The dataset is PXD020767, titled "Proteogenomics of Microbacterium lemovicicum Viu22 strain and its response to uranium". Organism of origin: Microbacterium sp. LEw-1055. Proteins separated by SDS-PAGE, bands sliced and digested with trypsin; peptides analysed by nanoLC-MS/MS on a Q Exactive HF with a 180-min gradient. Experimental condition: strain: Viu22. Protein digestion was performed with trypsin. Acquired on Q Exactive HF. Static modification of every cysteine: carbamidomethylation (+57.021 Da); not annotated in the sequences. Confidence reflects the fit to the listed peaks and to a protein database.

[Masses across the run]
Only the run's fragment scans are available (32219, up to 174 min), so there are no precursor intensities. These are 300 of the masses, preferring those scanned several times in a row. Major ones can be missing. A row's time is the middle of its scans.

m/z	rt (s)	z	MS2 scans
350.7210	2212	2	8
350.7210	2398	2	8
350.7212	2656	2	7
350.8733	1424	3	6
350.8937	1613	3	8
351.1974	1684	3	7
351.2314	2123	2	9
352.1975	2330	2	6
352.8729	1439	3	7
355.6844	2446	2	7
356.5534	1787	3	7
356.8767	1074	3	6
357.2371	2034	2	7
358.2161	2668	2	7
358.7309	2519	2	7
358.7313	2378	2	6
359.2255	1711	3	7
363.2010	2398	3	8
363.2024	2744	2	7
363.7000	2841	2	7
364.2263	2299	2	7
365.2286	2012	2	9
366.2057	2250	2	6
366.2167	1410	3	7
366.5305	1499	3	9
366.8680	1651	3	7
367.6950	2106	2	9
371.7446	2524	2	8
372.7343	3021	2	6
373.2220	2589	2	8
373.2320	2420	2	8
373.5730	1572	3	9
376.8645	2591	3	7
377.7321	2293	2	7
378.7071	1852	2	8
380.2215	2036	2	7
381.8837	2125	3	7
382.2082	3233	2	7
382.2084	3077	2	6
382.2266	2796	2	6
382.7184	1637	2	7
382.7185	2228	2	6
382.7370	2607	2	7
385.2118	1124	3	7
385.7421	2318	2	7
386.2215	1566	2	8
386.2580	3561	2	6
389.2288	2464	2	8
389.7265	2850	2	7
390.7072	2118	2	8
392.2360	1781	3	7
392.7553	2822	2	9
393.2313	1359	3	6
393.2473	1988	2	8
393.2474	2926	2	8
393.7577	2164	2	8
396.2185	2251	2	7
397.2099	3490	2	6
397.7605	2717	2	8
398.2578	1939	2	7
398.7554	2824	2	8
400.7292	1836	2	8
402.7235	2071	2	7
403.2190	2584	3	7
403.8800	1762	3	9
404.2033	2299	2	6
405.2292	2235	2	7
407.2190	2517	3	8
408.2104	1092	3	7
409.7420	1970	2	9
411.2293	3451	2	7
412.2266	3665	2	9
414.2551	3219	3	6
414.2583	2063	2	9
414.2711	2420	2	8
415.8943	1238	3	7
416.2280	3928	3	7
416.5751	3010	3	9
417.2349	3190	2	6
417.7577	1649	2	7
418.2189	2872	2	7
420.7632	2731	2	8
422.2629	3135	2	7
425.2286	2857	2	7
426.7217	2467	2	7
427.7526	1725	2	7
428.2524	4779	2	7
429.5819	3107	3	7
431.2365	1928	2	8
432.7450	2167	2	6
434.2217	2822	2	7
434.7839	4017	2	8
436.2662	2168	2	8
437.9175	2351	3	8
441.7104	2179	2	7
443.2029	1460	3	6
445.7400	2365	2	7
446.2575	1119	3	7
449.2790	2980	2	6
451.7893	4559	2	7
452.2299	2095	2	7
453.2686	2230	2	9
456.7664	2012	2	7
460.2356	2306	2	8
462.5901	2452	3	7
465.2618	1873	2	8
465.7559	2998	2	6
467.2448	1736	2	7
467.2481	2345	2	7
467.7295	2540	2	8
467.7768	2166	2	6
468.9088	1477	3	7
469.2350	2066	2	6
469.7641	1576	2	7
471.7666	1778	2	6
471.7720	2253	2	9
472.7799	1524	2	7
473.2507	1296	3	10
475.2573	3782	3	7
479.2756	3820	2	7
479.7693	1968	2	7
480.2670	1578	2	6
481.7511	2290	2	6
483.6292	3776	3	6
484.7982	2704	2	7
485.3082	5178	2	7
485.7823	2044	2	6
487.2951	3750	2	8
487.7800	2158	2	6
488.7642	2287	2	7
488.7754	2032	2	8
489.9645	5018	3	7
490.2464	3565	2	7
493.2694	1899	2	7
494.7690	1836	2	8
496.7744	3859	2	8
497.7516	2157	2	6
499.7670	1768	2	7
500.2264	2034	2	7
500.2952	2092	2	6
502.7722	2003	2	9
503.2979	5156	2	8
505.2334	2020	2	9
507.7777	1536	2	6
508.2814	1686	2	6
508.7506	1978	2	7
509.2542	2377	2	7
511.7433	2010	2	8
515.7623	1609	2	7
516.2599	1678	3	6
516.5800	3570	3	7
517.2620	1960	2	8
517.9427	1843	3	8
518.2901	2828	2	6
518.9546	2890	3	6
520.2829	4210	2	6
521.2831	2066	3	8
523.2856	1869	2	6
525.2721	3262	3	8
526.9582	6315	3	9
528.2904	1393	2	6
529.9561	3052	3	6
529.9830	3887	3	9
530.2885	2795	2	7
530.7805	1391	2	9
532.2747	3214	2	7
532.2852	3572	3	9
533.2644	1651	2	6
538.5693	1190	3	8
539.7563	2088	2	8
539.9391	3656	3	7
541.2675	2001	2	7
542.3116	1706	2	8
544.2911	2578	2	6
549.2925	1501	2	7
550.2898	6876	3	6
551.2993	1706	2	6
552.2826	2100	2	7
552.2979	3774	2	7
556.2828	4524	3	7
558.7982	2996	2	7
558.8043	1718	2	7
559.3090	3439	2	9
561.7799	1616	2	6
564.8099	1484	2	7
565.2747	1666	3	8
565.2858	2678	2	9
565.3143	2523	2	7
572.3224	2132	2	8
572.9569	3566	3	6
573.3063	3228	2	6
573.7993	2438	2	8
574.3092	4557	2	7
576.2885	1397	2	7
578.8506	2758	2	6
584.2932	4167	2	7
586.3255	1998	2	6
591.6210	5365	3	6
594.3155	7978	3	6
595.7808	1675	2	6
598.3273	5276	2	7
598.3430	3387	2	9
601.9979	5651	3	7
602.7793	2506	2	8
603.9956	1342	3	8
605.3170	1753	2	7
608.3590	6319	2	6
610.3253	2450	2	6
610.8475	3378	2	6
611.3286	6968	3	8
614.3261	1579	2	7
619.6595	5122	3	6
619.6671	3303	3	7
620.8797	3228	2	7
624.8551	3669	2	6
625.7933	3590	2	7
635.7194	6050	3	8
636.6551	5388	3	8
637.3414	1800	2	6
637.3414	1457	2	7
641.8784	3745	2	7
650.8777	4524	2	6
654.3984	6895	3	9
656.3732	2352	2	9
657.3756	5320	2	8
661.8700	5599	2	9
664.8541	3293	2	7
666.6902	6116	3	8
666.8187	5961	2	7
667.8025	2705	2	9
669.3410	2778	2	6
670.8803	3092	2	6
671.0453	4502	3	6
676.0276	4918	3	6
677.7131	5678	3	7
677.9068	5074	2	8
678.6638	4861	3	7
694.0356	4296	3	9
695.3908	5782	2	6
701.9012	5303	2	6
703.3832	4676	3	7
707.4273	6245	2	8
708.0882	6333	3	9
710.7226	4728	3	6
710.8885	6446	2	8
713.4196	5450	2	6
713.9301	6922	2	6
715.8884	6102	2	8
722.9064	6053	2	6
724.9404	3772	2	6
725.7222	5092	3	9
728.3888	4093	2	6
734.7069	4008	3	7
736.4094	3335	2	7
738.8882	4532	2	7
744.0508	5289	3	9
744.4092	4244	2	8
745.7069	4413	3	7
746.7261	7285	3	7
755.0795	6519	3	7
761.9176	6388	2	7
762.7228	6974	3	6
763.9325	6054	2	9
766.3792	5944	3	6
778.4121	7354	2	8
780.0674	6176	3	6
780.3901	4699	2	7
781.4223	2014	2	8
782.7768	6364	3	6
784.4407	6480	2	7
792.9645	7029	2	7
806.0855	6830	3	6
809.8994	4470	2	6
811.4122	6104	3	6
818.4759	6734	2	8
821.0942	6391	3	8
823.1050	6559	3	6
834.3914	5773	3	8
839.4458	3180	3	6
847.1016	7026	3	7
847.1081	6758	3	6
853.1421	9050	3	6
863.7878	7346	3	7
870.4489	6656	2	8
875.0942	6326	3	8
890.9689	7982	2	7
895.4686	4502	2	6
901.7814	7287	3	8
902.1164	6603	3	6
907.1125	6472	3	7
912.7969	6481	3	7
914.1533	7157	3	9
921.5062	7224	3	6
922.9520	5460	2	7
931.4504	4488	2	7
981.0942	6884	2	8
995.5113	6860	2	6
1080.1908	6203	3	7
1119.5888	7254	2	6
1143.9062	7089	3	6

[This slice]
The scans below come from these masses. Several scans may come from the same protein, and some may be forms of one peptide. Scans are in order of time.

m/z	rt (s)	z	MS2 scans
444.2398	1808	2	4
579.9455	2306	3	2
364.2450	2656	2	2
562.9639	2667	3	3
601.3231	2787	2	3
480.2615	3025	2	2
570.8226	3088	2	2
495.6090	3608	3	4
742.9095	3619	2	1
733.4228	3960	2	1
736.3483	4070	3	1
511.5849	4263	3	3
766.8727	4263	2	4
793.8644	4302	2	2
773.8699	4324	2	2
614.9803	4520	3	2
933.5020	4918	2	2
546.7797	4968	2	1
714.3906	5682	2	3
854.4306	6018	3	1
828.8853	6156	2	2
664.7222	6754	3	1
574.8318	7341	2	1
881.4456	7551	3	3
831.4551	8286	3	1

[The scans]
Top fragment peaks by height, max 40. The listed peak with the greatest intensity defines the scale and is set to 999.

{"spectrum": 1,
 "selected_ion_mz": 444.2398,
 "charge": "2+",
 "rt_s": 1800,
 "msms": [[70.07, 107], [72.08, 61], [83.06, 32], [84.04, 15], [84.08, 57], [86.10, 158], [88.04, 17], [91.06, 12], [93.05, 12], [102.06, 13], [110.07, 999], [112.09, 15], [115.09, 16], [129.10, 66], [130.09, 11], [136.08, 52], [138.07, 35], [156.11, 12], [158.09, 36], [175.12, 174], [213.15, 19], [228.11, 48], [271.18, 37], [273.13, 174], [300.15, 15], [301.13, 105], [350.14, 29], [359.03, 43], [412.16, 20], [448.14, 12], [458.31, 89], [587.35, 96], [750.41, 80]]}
Best match: HYEGLLR 99%
From: Protein translocase subunit SecY (secY, A0A4Y3QFW6, Microbacterium testaceum)
Fragment annotation: imm(E-H2O) (84.04), imm(L/I) (86.10), imm(E) (102.06), imm(H) (110.07), imm(R-NH3) (112.09), imm(Y) (136.08), y1-NH3 (158.09), y1 (175.12), y2-NH3 (271.18), a2 (273.13), internal EGL (300.15), b2 (301.13), internal YEG (350.14), b3-H2O (412.16), y4 (458.31), y5 (587.35), y6 (750.41)

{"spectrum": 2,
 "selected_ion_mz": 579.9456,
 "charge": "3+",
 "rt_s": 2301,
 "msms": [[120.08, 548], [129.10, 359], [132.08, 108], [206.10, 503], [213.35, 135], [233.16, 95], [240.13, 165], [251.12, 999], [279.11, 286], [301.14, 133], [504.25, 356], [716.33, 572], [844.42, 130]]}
Best match: MFLSGASAEKPDSQNR 90%
From: Transcriptional regulator MraZ (mraZ, A0A147F7X4, Microbacterium testaceum)
Fragment annotation: imm(F) (120.08), a2 (251.12), b2 (279.11), y5-H2O²⁺ (301.14), y4 (504.25), y6 (716.33), y7 (844.42)

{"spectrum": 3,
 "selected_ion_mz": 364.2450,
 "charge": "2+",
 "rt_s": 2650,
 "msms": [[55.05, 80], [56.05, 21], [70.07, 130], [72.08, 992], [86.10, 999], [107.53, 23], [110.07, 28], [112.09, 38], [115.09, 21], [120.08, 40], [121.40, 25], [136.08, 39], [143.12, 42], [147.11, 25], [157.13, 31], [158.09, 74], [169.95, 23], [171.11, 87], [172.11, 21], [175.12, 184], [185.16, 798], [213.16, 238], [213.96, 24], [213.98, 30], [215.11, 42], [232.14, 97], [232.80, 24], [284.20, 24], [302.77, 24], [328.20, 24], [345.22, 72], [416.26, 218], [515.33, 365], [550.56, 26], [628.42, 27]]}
Best match: VLVAIGR 95%
From: Oxidoreductase (MTE01_02350, A0A4Y3QJB9, Microbacterium testaceum)
Fragment annotation: imm(V) (72.08), imm(L/I) (86.10), imm(R-NH3) (112.09), internal VA-CO (143.12), y1-NH3 (158.09), internal VA (171.11), y1 (175.12), a2 (185.16), b2 (213.16), y2-NH3 (215.11), y2 (232.14), internal LVA (284.20), y3-NH3 (328.20), y3 (345.22), y4 (416.26), y5 (515.33), y6 (628.42)

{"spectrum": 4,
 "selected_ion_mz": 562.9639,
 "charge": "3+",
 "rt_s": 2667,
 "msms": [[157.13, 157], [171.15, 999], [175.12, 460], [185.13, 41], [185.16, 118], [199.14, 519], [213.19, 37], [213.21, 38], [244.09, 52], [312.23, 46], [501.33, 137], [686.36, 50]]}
Best match: VVIAGDENSVSDAVRR 90%
Fragment annotation: internal IA-CO (157.13), a2 (171.15), y1 (175.12), internal IA (185.13), b2 (199.14), internal EN (244.09), b3 (312.23), y4 (501.33), y6-NH3 (686.36)

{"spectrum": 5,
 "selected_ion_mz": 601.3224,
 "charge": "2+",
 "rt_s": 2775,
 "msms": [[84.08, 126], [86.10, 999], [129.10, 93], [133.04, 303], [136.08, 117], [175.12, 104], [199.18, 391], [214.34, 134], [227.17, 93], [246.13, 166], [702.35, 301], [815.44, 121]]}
Best match: IICIGSPTGQR 90%
From: Dehydrogenase (NS220_05860, A0A147EYN7, Microbacterium testaceum)
Fragment annotation: imm(L/I) (86.10), imm(C(cam)) (133.04), y1 (175.12), a2 (199.18), b2 (227.17), y7 (702.35), y8 (815.44)

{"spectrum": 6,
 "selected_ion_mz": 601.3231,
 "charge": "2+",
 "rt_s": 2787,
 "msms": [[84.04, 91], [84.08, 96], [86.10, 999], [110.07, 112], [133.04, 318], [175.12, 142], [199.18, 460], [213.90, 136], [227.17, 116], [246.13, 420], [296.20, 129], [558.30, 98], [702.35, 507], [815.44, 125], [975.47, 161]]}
The same precursor as scan 5 and at about the same time. The peaks in common include scan 5's b2, y1, y7 and y8.
Best match: IICIGSPTGQR 99%
From: Dehydrogenase (NS220_05860, A0A147EYN7, Microbacterium testaceum)
Fragment annotation: imm(Q-NH3) (84.04), imm(L/I) (86.10), imm(C(cam)) (133.04), y1 (175.12), a2 (199.18), b2 (227.17), y5 (558.30), y7 (702.35), y8 (815.44), y9 (975.47)

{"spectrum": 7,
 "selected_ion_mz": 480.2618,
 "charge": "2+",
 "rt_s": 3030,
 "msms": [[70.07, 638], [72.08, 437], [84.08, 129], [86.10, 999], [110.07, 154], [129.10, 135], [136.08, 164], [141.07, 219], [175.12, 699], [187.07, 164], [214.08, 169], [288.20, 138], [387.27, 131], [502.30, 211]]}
Best match: ADGTIDVLR 99%
Fragment annotation: imm(V) (72.08), imm(L/I) (86.10), y1 (175.12), b2 (187.07), y2 (288.20), y3 (387.27), y4 (502.30)

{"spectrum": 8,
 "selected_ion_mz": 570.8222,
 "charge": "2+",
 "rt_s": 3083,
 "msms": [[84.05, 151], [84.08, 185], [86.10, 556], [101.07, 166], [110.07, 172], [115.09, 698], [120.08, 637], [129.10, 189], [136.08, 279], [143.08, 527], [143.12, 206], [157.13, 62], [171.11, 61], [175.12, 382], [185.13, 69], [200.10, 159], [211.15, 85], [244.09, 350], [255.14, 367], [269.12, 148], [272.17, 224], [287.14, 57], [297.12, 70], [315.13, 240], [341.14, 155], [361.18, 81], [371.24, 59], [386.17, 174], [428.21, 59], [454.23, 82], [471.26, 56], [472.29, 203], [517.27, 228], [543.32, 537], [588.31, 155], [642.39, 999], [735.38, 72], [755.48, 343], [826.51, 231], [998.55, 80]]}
Best match: AAGDAIVATVPR 99%
From: dTDP-4-dehydrorhamnose reductase (MTE01_03400, A0A4Y3QGX7, Microbacterium testaceum)
Fragment annotation: imm(L/I) (86.10), a2 (115.09), b2 (143.08), internal VA-CO (143.12), internal AI-CO (157.13), internal VA (171.11), y1 (175.12), internal AI (185.13), b3 (200.10), internal AGD (244.09), y2-NH3 (255.14), y2 (272.17), a4 (287.14), b4-H2O (297.12), b4 (315.13), y3 (371.24), b5 (386.17), y4 (472.29), y5 (543.32), y6 (642.39), y7 (755.48), y8 (826.51), y10 (998.55)

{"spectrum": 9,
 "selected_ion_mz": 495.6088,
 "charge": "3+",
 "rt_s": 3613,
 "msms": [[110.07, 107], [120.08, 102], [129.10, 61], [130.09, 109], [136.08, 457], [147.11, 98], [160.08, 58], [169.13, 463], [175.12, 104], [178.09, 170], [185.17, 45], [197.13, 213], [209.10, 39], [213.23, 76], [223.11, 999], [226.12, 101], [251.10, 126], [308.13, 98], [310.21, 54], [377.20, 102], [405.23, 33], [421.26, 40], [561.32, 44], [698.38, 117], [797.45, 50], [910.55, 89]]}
Best match: SYGAPVIVHAITEK 99%
Fragment annotation: imm(H) (110.07), y1-H2O (129.10), y1-NH3 (130.09), imm(Y) (136.08), y1 (147.11), internal PV-CO (169.13), internal PV (197.13), internal HA (209.10), a2 (223.11), internal GAP (226.12), b2 (251.10), b3 (308.13), internal PVI (310.21), y3 (377.20), internal IVHA (421.26), y5 (561.32), y6 (698.38), y7 (797.45)

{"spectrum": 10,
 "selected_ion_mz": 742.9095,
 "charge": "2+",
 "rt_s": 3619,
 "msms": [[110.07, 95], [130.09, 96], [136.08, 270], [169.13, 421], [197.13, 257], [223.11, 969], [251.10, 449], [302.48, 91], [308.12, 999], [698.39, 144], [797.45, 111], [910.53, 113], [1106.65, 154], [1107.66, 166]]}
The same neutral mass as scan 9, in a different charge state and at about the same time. The peaks in common include scan 9's b2, b3, y6 and y7.
Best match: SYGAPVIVHAITEK 90%
Fragment annotation: imm(H) (110.07), y1-NH3 (130.09), imm(Y) (136.08), internal PV-CO (169.13), internal PV (197.13), a2 (223.11), b2 (251.10), b3 (308.12), y6 (698.39), y7 (797.45), y8 (910.53), y10 (1106.65), y10 13C (1107.66)

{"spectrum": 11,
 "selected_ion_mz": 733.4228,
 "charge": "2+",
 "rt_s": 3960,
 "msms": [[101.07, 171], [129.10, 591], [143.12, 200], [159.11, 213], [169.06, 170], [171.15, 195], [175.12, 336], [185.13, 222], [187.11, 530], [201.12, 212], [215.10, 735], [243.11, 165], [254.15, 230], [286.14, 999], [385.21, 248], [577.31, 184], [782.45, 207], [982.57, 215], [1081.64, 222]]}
Best match: DVAVVTVGSIHAGLK 90%
From: Amidohydrolase (DC432_12860, A0A2T7W7Q4, Microbacterium testaceum)
Fragment annotation: y1-H2O (129.10), a2 (187.11), internal VT (201.12), b2 (215.10), b3 (286.14), b4 (385.21), y8 (782.45), y10 (982.57), y11 (1081.64)

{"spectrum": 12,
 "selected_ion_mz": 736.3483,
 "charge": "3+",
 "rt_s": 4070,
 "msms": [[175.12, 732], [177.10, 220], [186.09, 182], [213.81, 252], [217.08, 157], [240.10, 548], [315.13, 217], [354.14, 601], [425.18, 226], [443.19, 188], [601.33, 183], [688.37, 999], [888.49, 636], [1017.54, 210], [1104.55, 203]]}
Best match: EQNAEQGFQASESLSANLQR 90%
Fragment annotation: y1 (175.12), internal NA (186.09), internal SE (217.08), b2-H2O (240.10), internal NAE (315.13), b3-H2O (354.14), b4-H2O (425.18), b4 (443.19), y5 (601.33), y6 (688.37), y8 (888.49), y9 (1017.54), y10 (1104.55)

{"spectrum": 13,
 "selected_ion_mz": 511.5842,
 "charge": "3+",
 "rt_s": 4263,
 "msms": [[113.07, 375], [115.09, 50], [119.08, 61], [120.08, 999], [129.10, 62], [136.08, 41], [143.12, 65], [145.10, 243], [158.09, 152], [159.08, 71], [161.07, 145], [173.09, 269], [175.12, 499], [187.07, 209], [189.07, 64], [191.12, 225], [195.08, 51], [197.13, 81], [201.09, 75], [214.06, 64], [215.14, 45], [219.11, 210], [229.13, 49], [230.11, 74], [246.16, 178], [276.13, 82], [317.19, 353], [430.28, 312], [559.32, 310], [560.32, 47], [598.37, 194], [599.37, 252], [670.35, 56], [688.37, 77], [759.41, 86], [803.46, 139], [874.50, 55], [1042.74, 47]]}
Best match: GMTQAVGEAEEIAAR 99%
Fragment annotation: y1-NH3 (158.09), a2 (161.07), y1 (175.12), b2 (189.07), y2-NH3 (229.13), y2 (246.16), y3 (317.19), y4 (430.28), y5 (559.32), y6-H2O (670.35), y6 (688.37), y7 (759.41)

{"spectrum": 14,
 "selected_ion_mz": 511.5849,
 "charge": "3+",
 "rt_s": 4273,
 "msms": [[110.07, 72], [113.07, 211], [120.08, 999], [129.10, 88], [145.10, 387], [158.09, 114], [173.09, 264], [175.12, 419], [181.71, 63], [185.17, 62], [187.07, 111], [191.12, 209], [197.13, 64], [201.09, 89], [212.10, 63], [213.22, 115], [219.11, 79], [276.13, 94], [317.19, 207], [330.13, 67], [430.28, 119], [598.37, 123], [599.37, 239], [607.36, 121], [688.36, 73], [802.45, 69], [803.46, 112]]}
Same precursor as scan 13 and at about the same time. Shared peaks include that scan's y1, y3, y4 and y6.
Best match: GMTQAVGEAEEIAAR 90%
Fragment annotation: y1-NH3 (158.09), y1 (175.12), y3 (317.19), internal EAE (330.13), y4 (430.28), y6 (688.36)

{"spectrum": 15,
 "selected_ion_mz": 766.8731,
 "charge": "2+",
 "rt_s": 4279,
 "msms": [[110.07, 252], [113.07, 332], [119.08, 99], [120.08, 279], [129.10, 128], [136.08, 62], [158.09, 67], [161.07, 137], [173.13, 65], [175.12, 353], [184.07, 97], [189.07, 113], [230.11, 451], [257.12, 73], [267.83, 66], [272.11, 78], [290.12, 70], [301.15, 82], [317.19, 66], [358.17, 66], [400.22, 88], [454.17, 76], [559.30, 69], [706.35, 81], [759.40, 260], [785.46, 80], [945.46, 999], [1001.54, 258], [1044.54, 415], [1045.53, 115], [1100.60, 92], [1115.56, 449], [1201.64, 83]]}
Same neutral mass as scan 13, at another charge and at about the same time. Recurring here: that scan's b2, y1, y3 and y7.
Best match: GMTQAVGEAEEIAAR 99%
Fragment annotation: y1-NH3 (158.09), a2 (161.07), y1 (175.12), b2 (189.07), internal TQ (230.11), b3-H2O (272.11), b3 (290.12), internal TQA (301.15), y3 (317.19), y7 (759.40), y9 (945.46), y10 (1044.54), y11 (1115.56)

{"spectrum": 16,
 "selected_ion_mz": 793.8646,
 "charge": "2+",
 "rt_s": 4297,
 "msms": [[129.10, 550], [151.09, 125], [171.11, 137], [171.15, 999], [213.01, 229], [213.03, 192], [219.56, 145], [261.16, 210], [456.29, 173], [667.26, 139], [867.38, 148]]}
Best match: VVDSTAFSLCMDNK 60%
Fragment annotation: y1-H2O (129.10), a2 (171.15), y2 (261.16), y5 (667.26), y7 (867.38)

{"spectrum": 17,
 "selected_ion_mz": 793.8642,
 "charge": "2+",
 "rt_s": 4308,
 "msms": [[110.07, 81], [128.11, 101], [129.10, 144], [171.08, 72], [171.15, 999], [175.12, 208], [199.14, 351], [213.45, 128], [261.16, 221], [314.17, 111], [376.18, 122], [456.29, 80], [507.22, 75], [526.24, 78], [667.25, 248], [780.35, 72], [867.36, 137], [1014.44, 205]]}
Best match: VVDSTAFSLCMDNK 99%
Fragment annotation: y1-H2O (129.10), a2 (171.15), b2 (199.14), y2 (261.16), b3 (314.17), y3 (376.18), y4 (507.22), y5 (667.25), y6 (780.35), y7 (867.36), y8 (1014.44)

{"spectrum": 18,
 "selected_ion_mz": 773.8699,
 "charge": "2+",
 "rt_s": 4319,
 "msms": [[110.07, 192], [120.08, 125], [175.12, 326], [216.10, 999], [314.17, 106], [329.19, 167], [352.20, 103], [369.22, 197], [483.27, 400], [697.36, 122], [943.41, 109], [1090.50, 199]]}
Best match: TNLQFMDVDNPPR 99%
Fragment annotation: imm(F) (120.08), y1 (175.12), b2 (216.10), b3 (329.19), y3-NH3 (352.20), y3 (369.22), y4 (483.27), y6 (697.36), y9 (1090.50)

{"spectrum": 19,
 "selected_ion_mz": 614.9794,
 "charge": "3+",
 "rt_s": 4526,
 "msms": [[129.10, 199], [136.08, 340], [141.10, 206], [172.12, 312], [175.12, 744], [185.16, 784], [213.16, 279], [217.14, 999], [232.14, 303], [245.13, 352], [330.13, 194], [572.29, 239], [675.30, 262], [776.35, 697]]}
Best match: LVEEAPAPFLTEEQNR 90%
Fragment annotation: y1 (175.12), a2 (185.16), b2 (213.16), internal PF-CO (217.14), internal PF (245.13), internal EEA (330.13), y5 (675.30), y6 (776.35)

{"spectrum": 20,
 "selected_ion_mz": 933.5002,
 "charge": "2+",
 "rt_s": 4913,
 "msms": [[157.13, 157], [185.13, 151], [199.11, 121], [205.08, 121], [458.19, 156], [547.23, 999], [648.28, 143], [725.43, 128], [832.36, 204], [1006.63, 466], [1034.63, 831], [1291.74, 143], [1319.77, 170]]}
Best match: AIVDAVRPLVPSTPTGSDA 90%
Fragment annotation: a2 (157.13), b2 (185.13), internal TP (199.11), y2 (205.08), internal PTGSD (458.19), y6 (547.23), y7 (648.28), b7 (725.43), y9 (832.36), a10 (1006.63), b10 (1034.63), b13 (1319.77)

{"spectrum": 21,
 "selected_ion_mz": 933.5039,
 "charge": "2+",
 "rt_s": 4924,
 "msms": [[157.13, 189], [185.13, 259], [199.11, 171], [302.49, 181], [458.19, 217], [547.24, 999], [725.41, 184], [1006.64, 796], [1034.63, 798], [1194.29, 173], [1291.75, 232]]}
The same precursor as scan 20 and at about the same time. Shared peaks include that scan's b2, b10 and y6.
Best match: AIVDAVRPLVPSTPTGSDA 60%
Fragment annotation: a2 (157.13), b2 (185.13), internal TP (199.11), internal PTGSD (458.19), y6 (547.24), a10 (1006.64), b10 (1034.63)

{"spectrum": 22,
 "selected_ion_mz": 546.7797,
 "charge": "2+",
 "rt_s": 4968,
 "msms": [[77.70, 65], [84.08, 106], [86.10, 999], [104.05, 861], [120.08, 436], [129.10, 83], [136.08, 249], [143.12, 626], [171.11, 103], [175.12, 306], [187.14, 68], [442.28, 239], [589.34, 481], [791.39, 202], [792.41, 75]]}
Best match: GLMSDFPGIR 99%
Fragment annotation: imm(L/I) (86.10), imm(M) (104.05), imm(F) (120.08), a2 (143.12), b2 (171.11), y1 (175.12), y4 (442.28), y5 (589.34)

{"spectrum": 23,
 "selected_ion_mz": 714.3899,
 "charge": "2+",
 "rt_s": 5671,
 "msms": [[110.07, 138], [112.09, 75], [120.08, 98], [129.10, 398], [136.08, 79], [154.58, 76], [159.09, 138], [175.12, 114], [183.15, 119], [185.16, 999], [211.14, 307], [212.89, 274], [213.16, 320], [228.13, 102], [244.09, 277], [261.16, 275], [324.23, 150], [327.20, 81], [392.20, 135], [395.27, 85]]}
Best match: VINEWAPLLMNK 90%
Fragment annotation: y1-H2O (129.10), imm(W) (159.09), internal PL-CO (183.15), a2 (185.16), internal PL (211.14), b2 (213.16), internal IN (228.13), internal NE (244.09), y2 (261.16), internal PLL (324.23), b3 (327.20), y3 (392.20), internal APLL (395.27)

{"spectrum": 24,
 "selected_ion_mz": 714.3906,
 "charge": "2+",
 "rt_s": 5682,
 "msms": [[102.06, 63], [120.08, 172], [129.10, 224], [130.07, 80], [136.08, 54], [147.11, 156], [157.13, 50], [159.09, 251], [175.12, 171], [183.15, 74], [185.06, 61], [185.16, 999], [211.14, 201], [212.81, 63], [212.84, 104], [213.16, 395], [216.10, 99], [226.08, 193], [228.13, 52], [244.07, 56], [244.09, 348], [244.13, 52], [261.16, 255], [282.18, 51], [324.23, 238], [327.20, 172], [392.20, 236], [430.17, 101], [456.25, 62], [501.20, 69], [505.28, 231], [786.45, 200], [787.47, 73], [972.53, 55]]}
The same precursor as scan 23 and at about the same time. Recurring here: scan 23's b2, b3, y2 and y3.
Best match: VINEWAPLLMNK 99%
Fragment annotation: imm(E) (102.06), y1-H2O (129.10), y1 (147.11), imm(W) (159.09), internal PL-CO (183.15), a2 (185.16), internal PL (211.14), b2 (213.16), internal NE-CO (216.10), internal NE-H2O (226.08), internal IN (228.13), internal NE (244.09), y2-NH3 (244.13), y2 (261.16), internal APL (282.18), internal PLL (324.23), b3 (327.20), y3 (392.20), internal NEW (430.17), b4 (456.25), y4 (505.28), y7 (786.45), y8 (972.53)

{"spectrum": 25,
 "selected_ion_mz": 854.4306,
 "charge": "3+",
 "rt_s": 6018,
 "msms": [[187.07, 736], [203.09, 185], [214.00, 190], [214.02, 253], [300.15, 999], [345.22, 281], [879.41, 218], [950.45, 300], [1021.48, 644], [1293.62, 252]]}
Best match: DALVAELADQDKTGLAAEEFEAVR 90%
Fragment annotation: b2 (187.07), b3 (300.15), y3 (345.22), y7 (879.41), y8 (950.45), y9 (1021.48)

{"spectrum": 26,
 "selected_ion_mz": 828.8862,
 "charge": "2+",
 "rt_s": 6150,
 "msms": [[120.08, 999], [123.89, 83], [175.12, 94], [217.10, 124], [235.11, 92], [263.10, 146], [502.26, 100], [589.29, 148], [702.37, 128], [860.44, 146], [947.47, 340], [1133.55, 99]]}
Best match: FDFNWSSALSPETR 99%
Fragment annotation: imm(F) (120.08), y1 (175.12), a2 (235.11), b2 (263.10), y4 (502.26), y5 (589.29), y6 (702.37), y8 (860.44), y9 (947.47), y10 (1133.55)

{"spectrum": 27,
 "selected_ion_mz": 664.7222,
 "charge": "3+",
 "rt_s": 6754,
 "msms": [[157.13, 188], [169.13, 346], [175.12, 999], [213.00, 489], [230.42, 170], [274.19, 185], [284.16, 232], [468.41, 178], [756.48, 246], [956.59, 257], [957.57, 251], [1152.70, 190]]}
Best match: LAEAGLDVAPVSLQQLIVR 90%
Fragment annotation: a2 (157.13), y1 (175.12), y2 (274.19), internal PVS (284.16), y6 (756.48), y8 (956.59), y10 (1152.70)

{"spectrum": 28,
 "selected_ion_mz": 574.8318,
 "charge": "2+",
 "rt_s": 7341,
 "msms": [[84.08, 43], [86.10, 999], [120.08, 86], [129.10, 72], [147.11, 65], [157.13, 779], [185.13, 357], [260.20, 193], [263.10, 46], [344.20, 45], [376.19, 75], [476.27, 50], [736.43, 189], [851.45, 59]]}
Best match: ALLDFLTDLK 99%
Fragment annotation: imm(K-NH3) (84.08), imm(L/I) (86.10), imm(F) (120.08), y1-H2O (129.10), y1 (147.11), a2 (157.13), b2 (185.13), y2 (260.20), internal DF (263.10), internal LDF (376.19), y4 (476.27), y6 (736.43), y7 (851.45)

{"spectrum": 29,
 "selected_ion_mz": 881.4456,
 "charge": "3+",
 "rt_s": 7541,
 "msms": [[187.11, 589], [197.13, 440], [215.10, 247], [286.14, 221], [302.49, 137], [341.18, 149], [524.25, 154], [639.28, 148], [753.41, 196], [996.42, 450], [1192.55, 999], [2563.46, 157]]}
Best match: DVAADLPDKLIADLPVELDDEYGR 90%
Fragment annotation: a2 (187.11), internal PV (197.13), b2 (215.10), b3 (286.14), internal PDK (341.18), y4 (524.25), y5 (639.28), y8 (996.42), y10 (1192.55)

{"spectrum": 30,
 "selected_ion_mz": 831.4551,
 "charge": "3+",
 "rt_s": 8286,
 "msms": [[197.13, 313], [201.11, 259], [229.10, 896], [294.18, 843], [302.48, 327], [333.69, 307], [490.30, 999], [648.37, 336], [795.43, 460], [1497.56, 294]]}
Best match: GALESTGLIVPMVTTNLFSAPVFK 60%
Fragment annotation: y3²⁺ (197.13), internal PM-CO (201.11), internal PM (229.10), y2 (294.18), y4 (490.30), y6 (648.37), y7 (795.43)

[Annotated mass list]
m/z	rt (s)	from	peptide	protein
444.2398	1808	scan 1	HYEGLLR	secY
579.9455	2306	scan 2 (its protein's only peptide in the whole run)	MFLSGASAEKPDSQNR	mraZ (rests on one peptide)
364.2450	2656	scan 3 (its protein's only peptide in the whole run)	VLVAIGR	Oxidoreductase (A0A4Y3QJB9) (rests on one peptide)
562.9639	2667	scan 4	VVIAGDENSVSDAVRR	-
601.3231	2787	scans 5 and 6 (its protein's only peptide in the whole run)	IICIGSPTGQR	Dehydrogenase (A0A147EYN7) (rests on one peptide)
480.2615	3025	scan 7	ADGTIDVLR	-
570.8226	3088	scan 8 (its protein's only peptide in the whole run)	AAGDAIVATVPR	dTDP-4-dehydrorhamnose reductase (A0A4Y3QGX7) (rests on one peptide)
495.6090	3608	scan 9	SYGAPVIVHAITEK	-
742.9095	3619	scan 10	SYGAPVIVHAITEK	-
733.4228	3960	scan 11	DVAVVTVGSIHAGLK	Amidohydrolase (A0A2T7W7Q4)
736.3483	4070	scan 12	EQNAEQGFQASESLSANLQR	-
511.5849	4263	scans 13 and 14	GMTQAVGEAEEIAAR	-
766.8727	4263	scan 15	GMTQAVGEAEEIAAR	-
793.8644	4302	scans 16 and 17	VVDSTAFSLCMDNK	-
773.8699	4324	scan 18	TNLQFMDVDNPPR	-
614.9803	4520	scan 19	LVEEAPAPFLTEEQNR	-
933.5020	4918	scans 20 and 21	AIVDAVRPLVPSTPTGSDA	-
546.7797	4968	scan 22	GLMSDFPGIR	-
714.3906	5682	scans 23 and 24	VINEWAPLLMNK	-
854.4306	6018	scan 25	DALVAELADQDKTGLAAEEFEAVR	-
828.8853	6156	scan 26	FDFNWSSALSPETR	-
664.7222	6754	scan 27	LAEAGLDVAPVSLQQLIVR	-
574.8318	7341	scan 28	ALLDFLTDLK	-
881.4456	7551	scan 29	DVAADLPDKLIADLPVELDDEYGR	-
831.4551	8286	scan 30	GALESTGLIVPMVTTNLFSAPVFK (uncertain)	-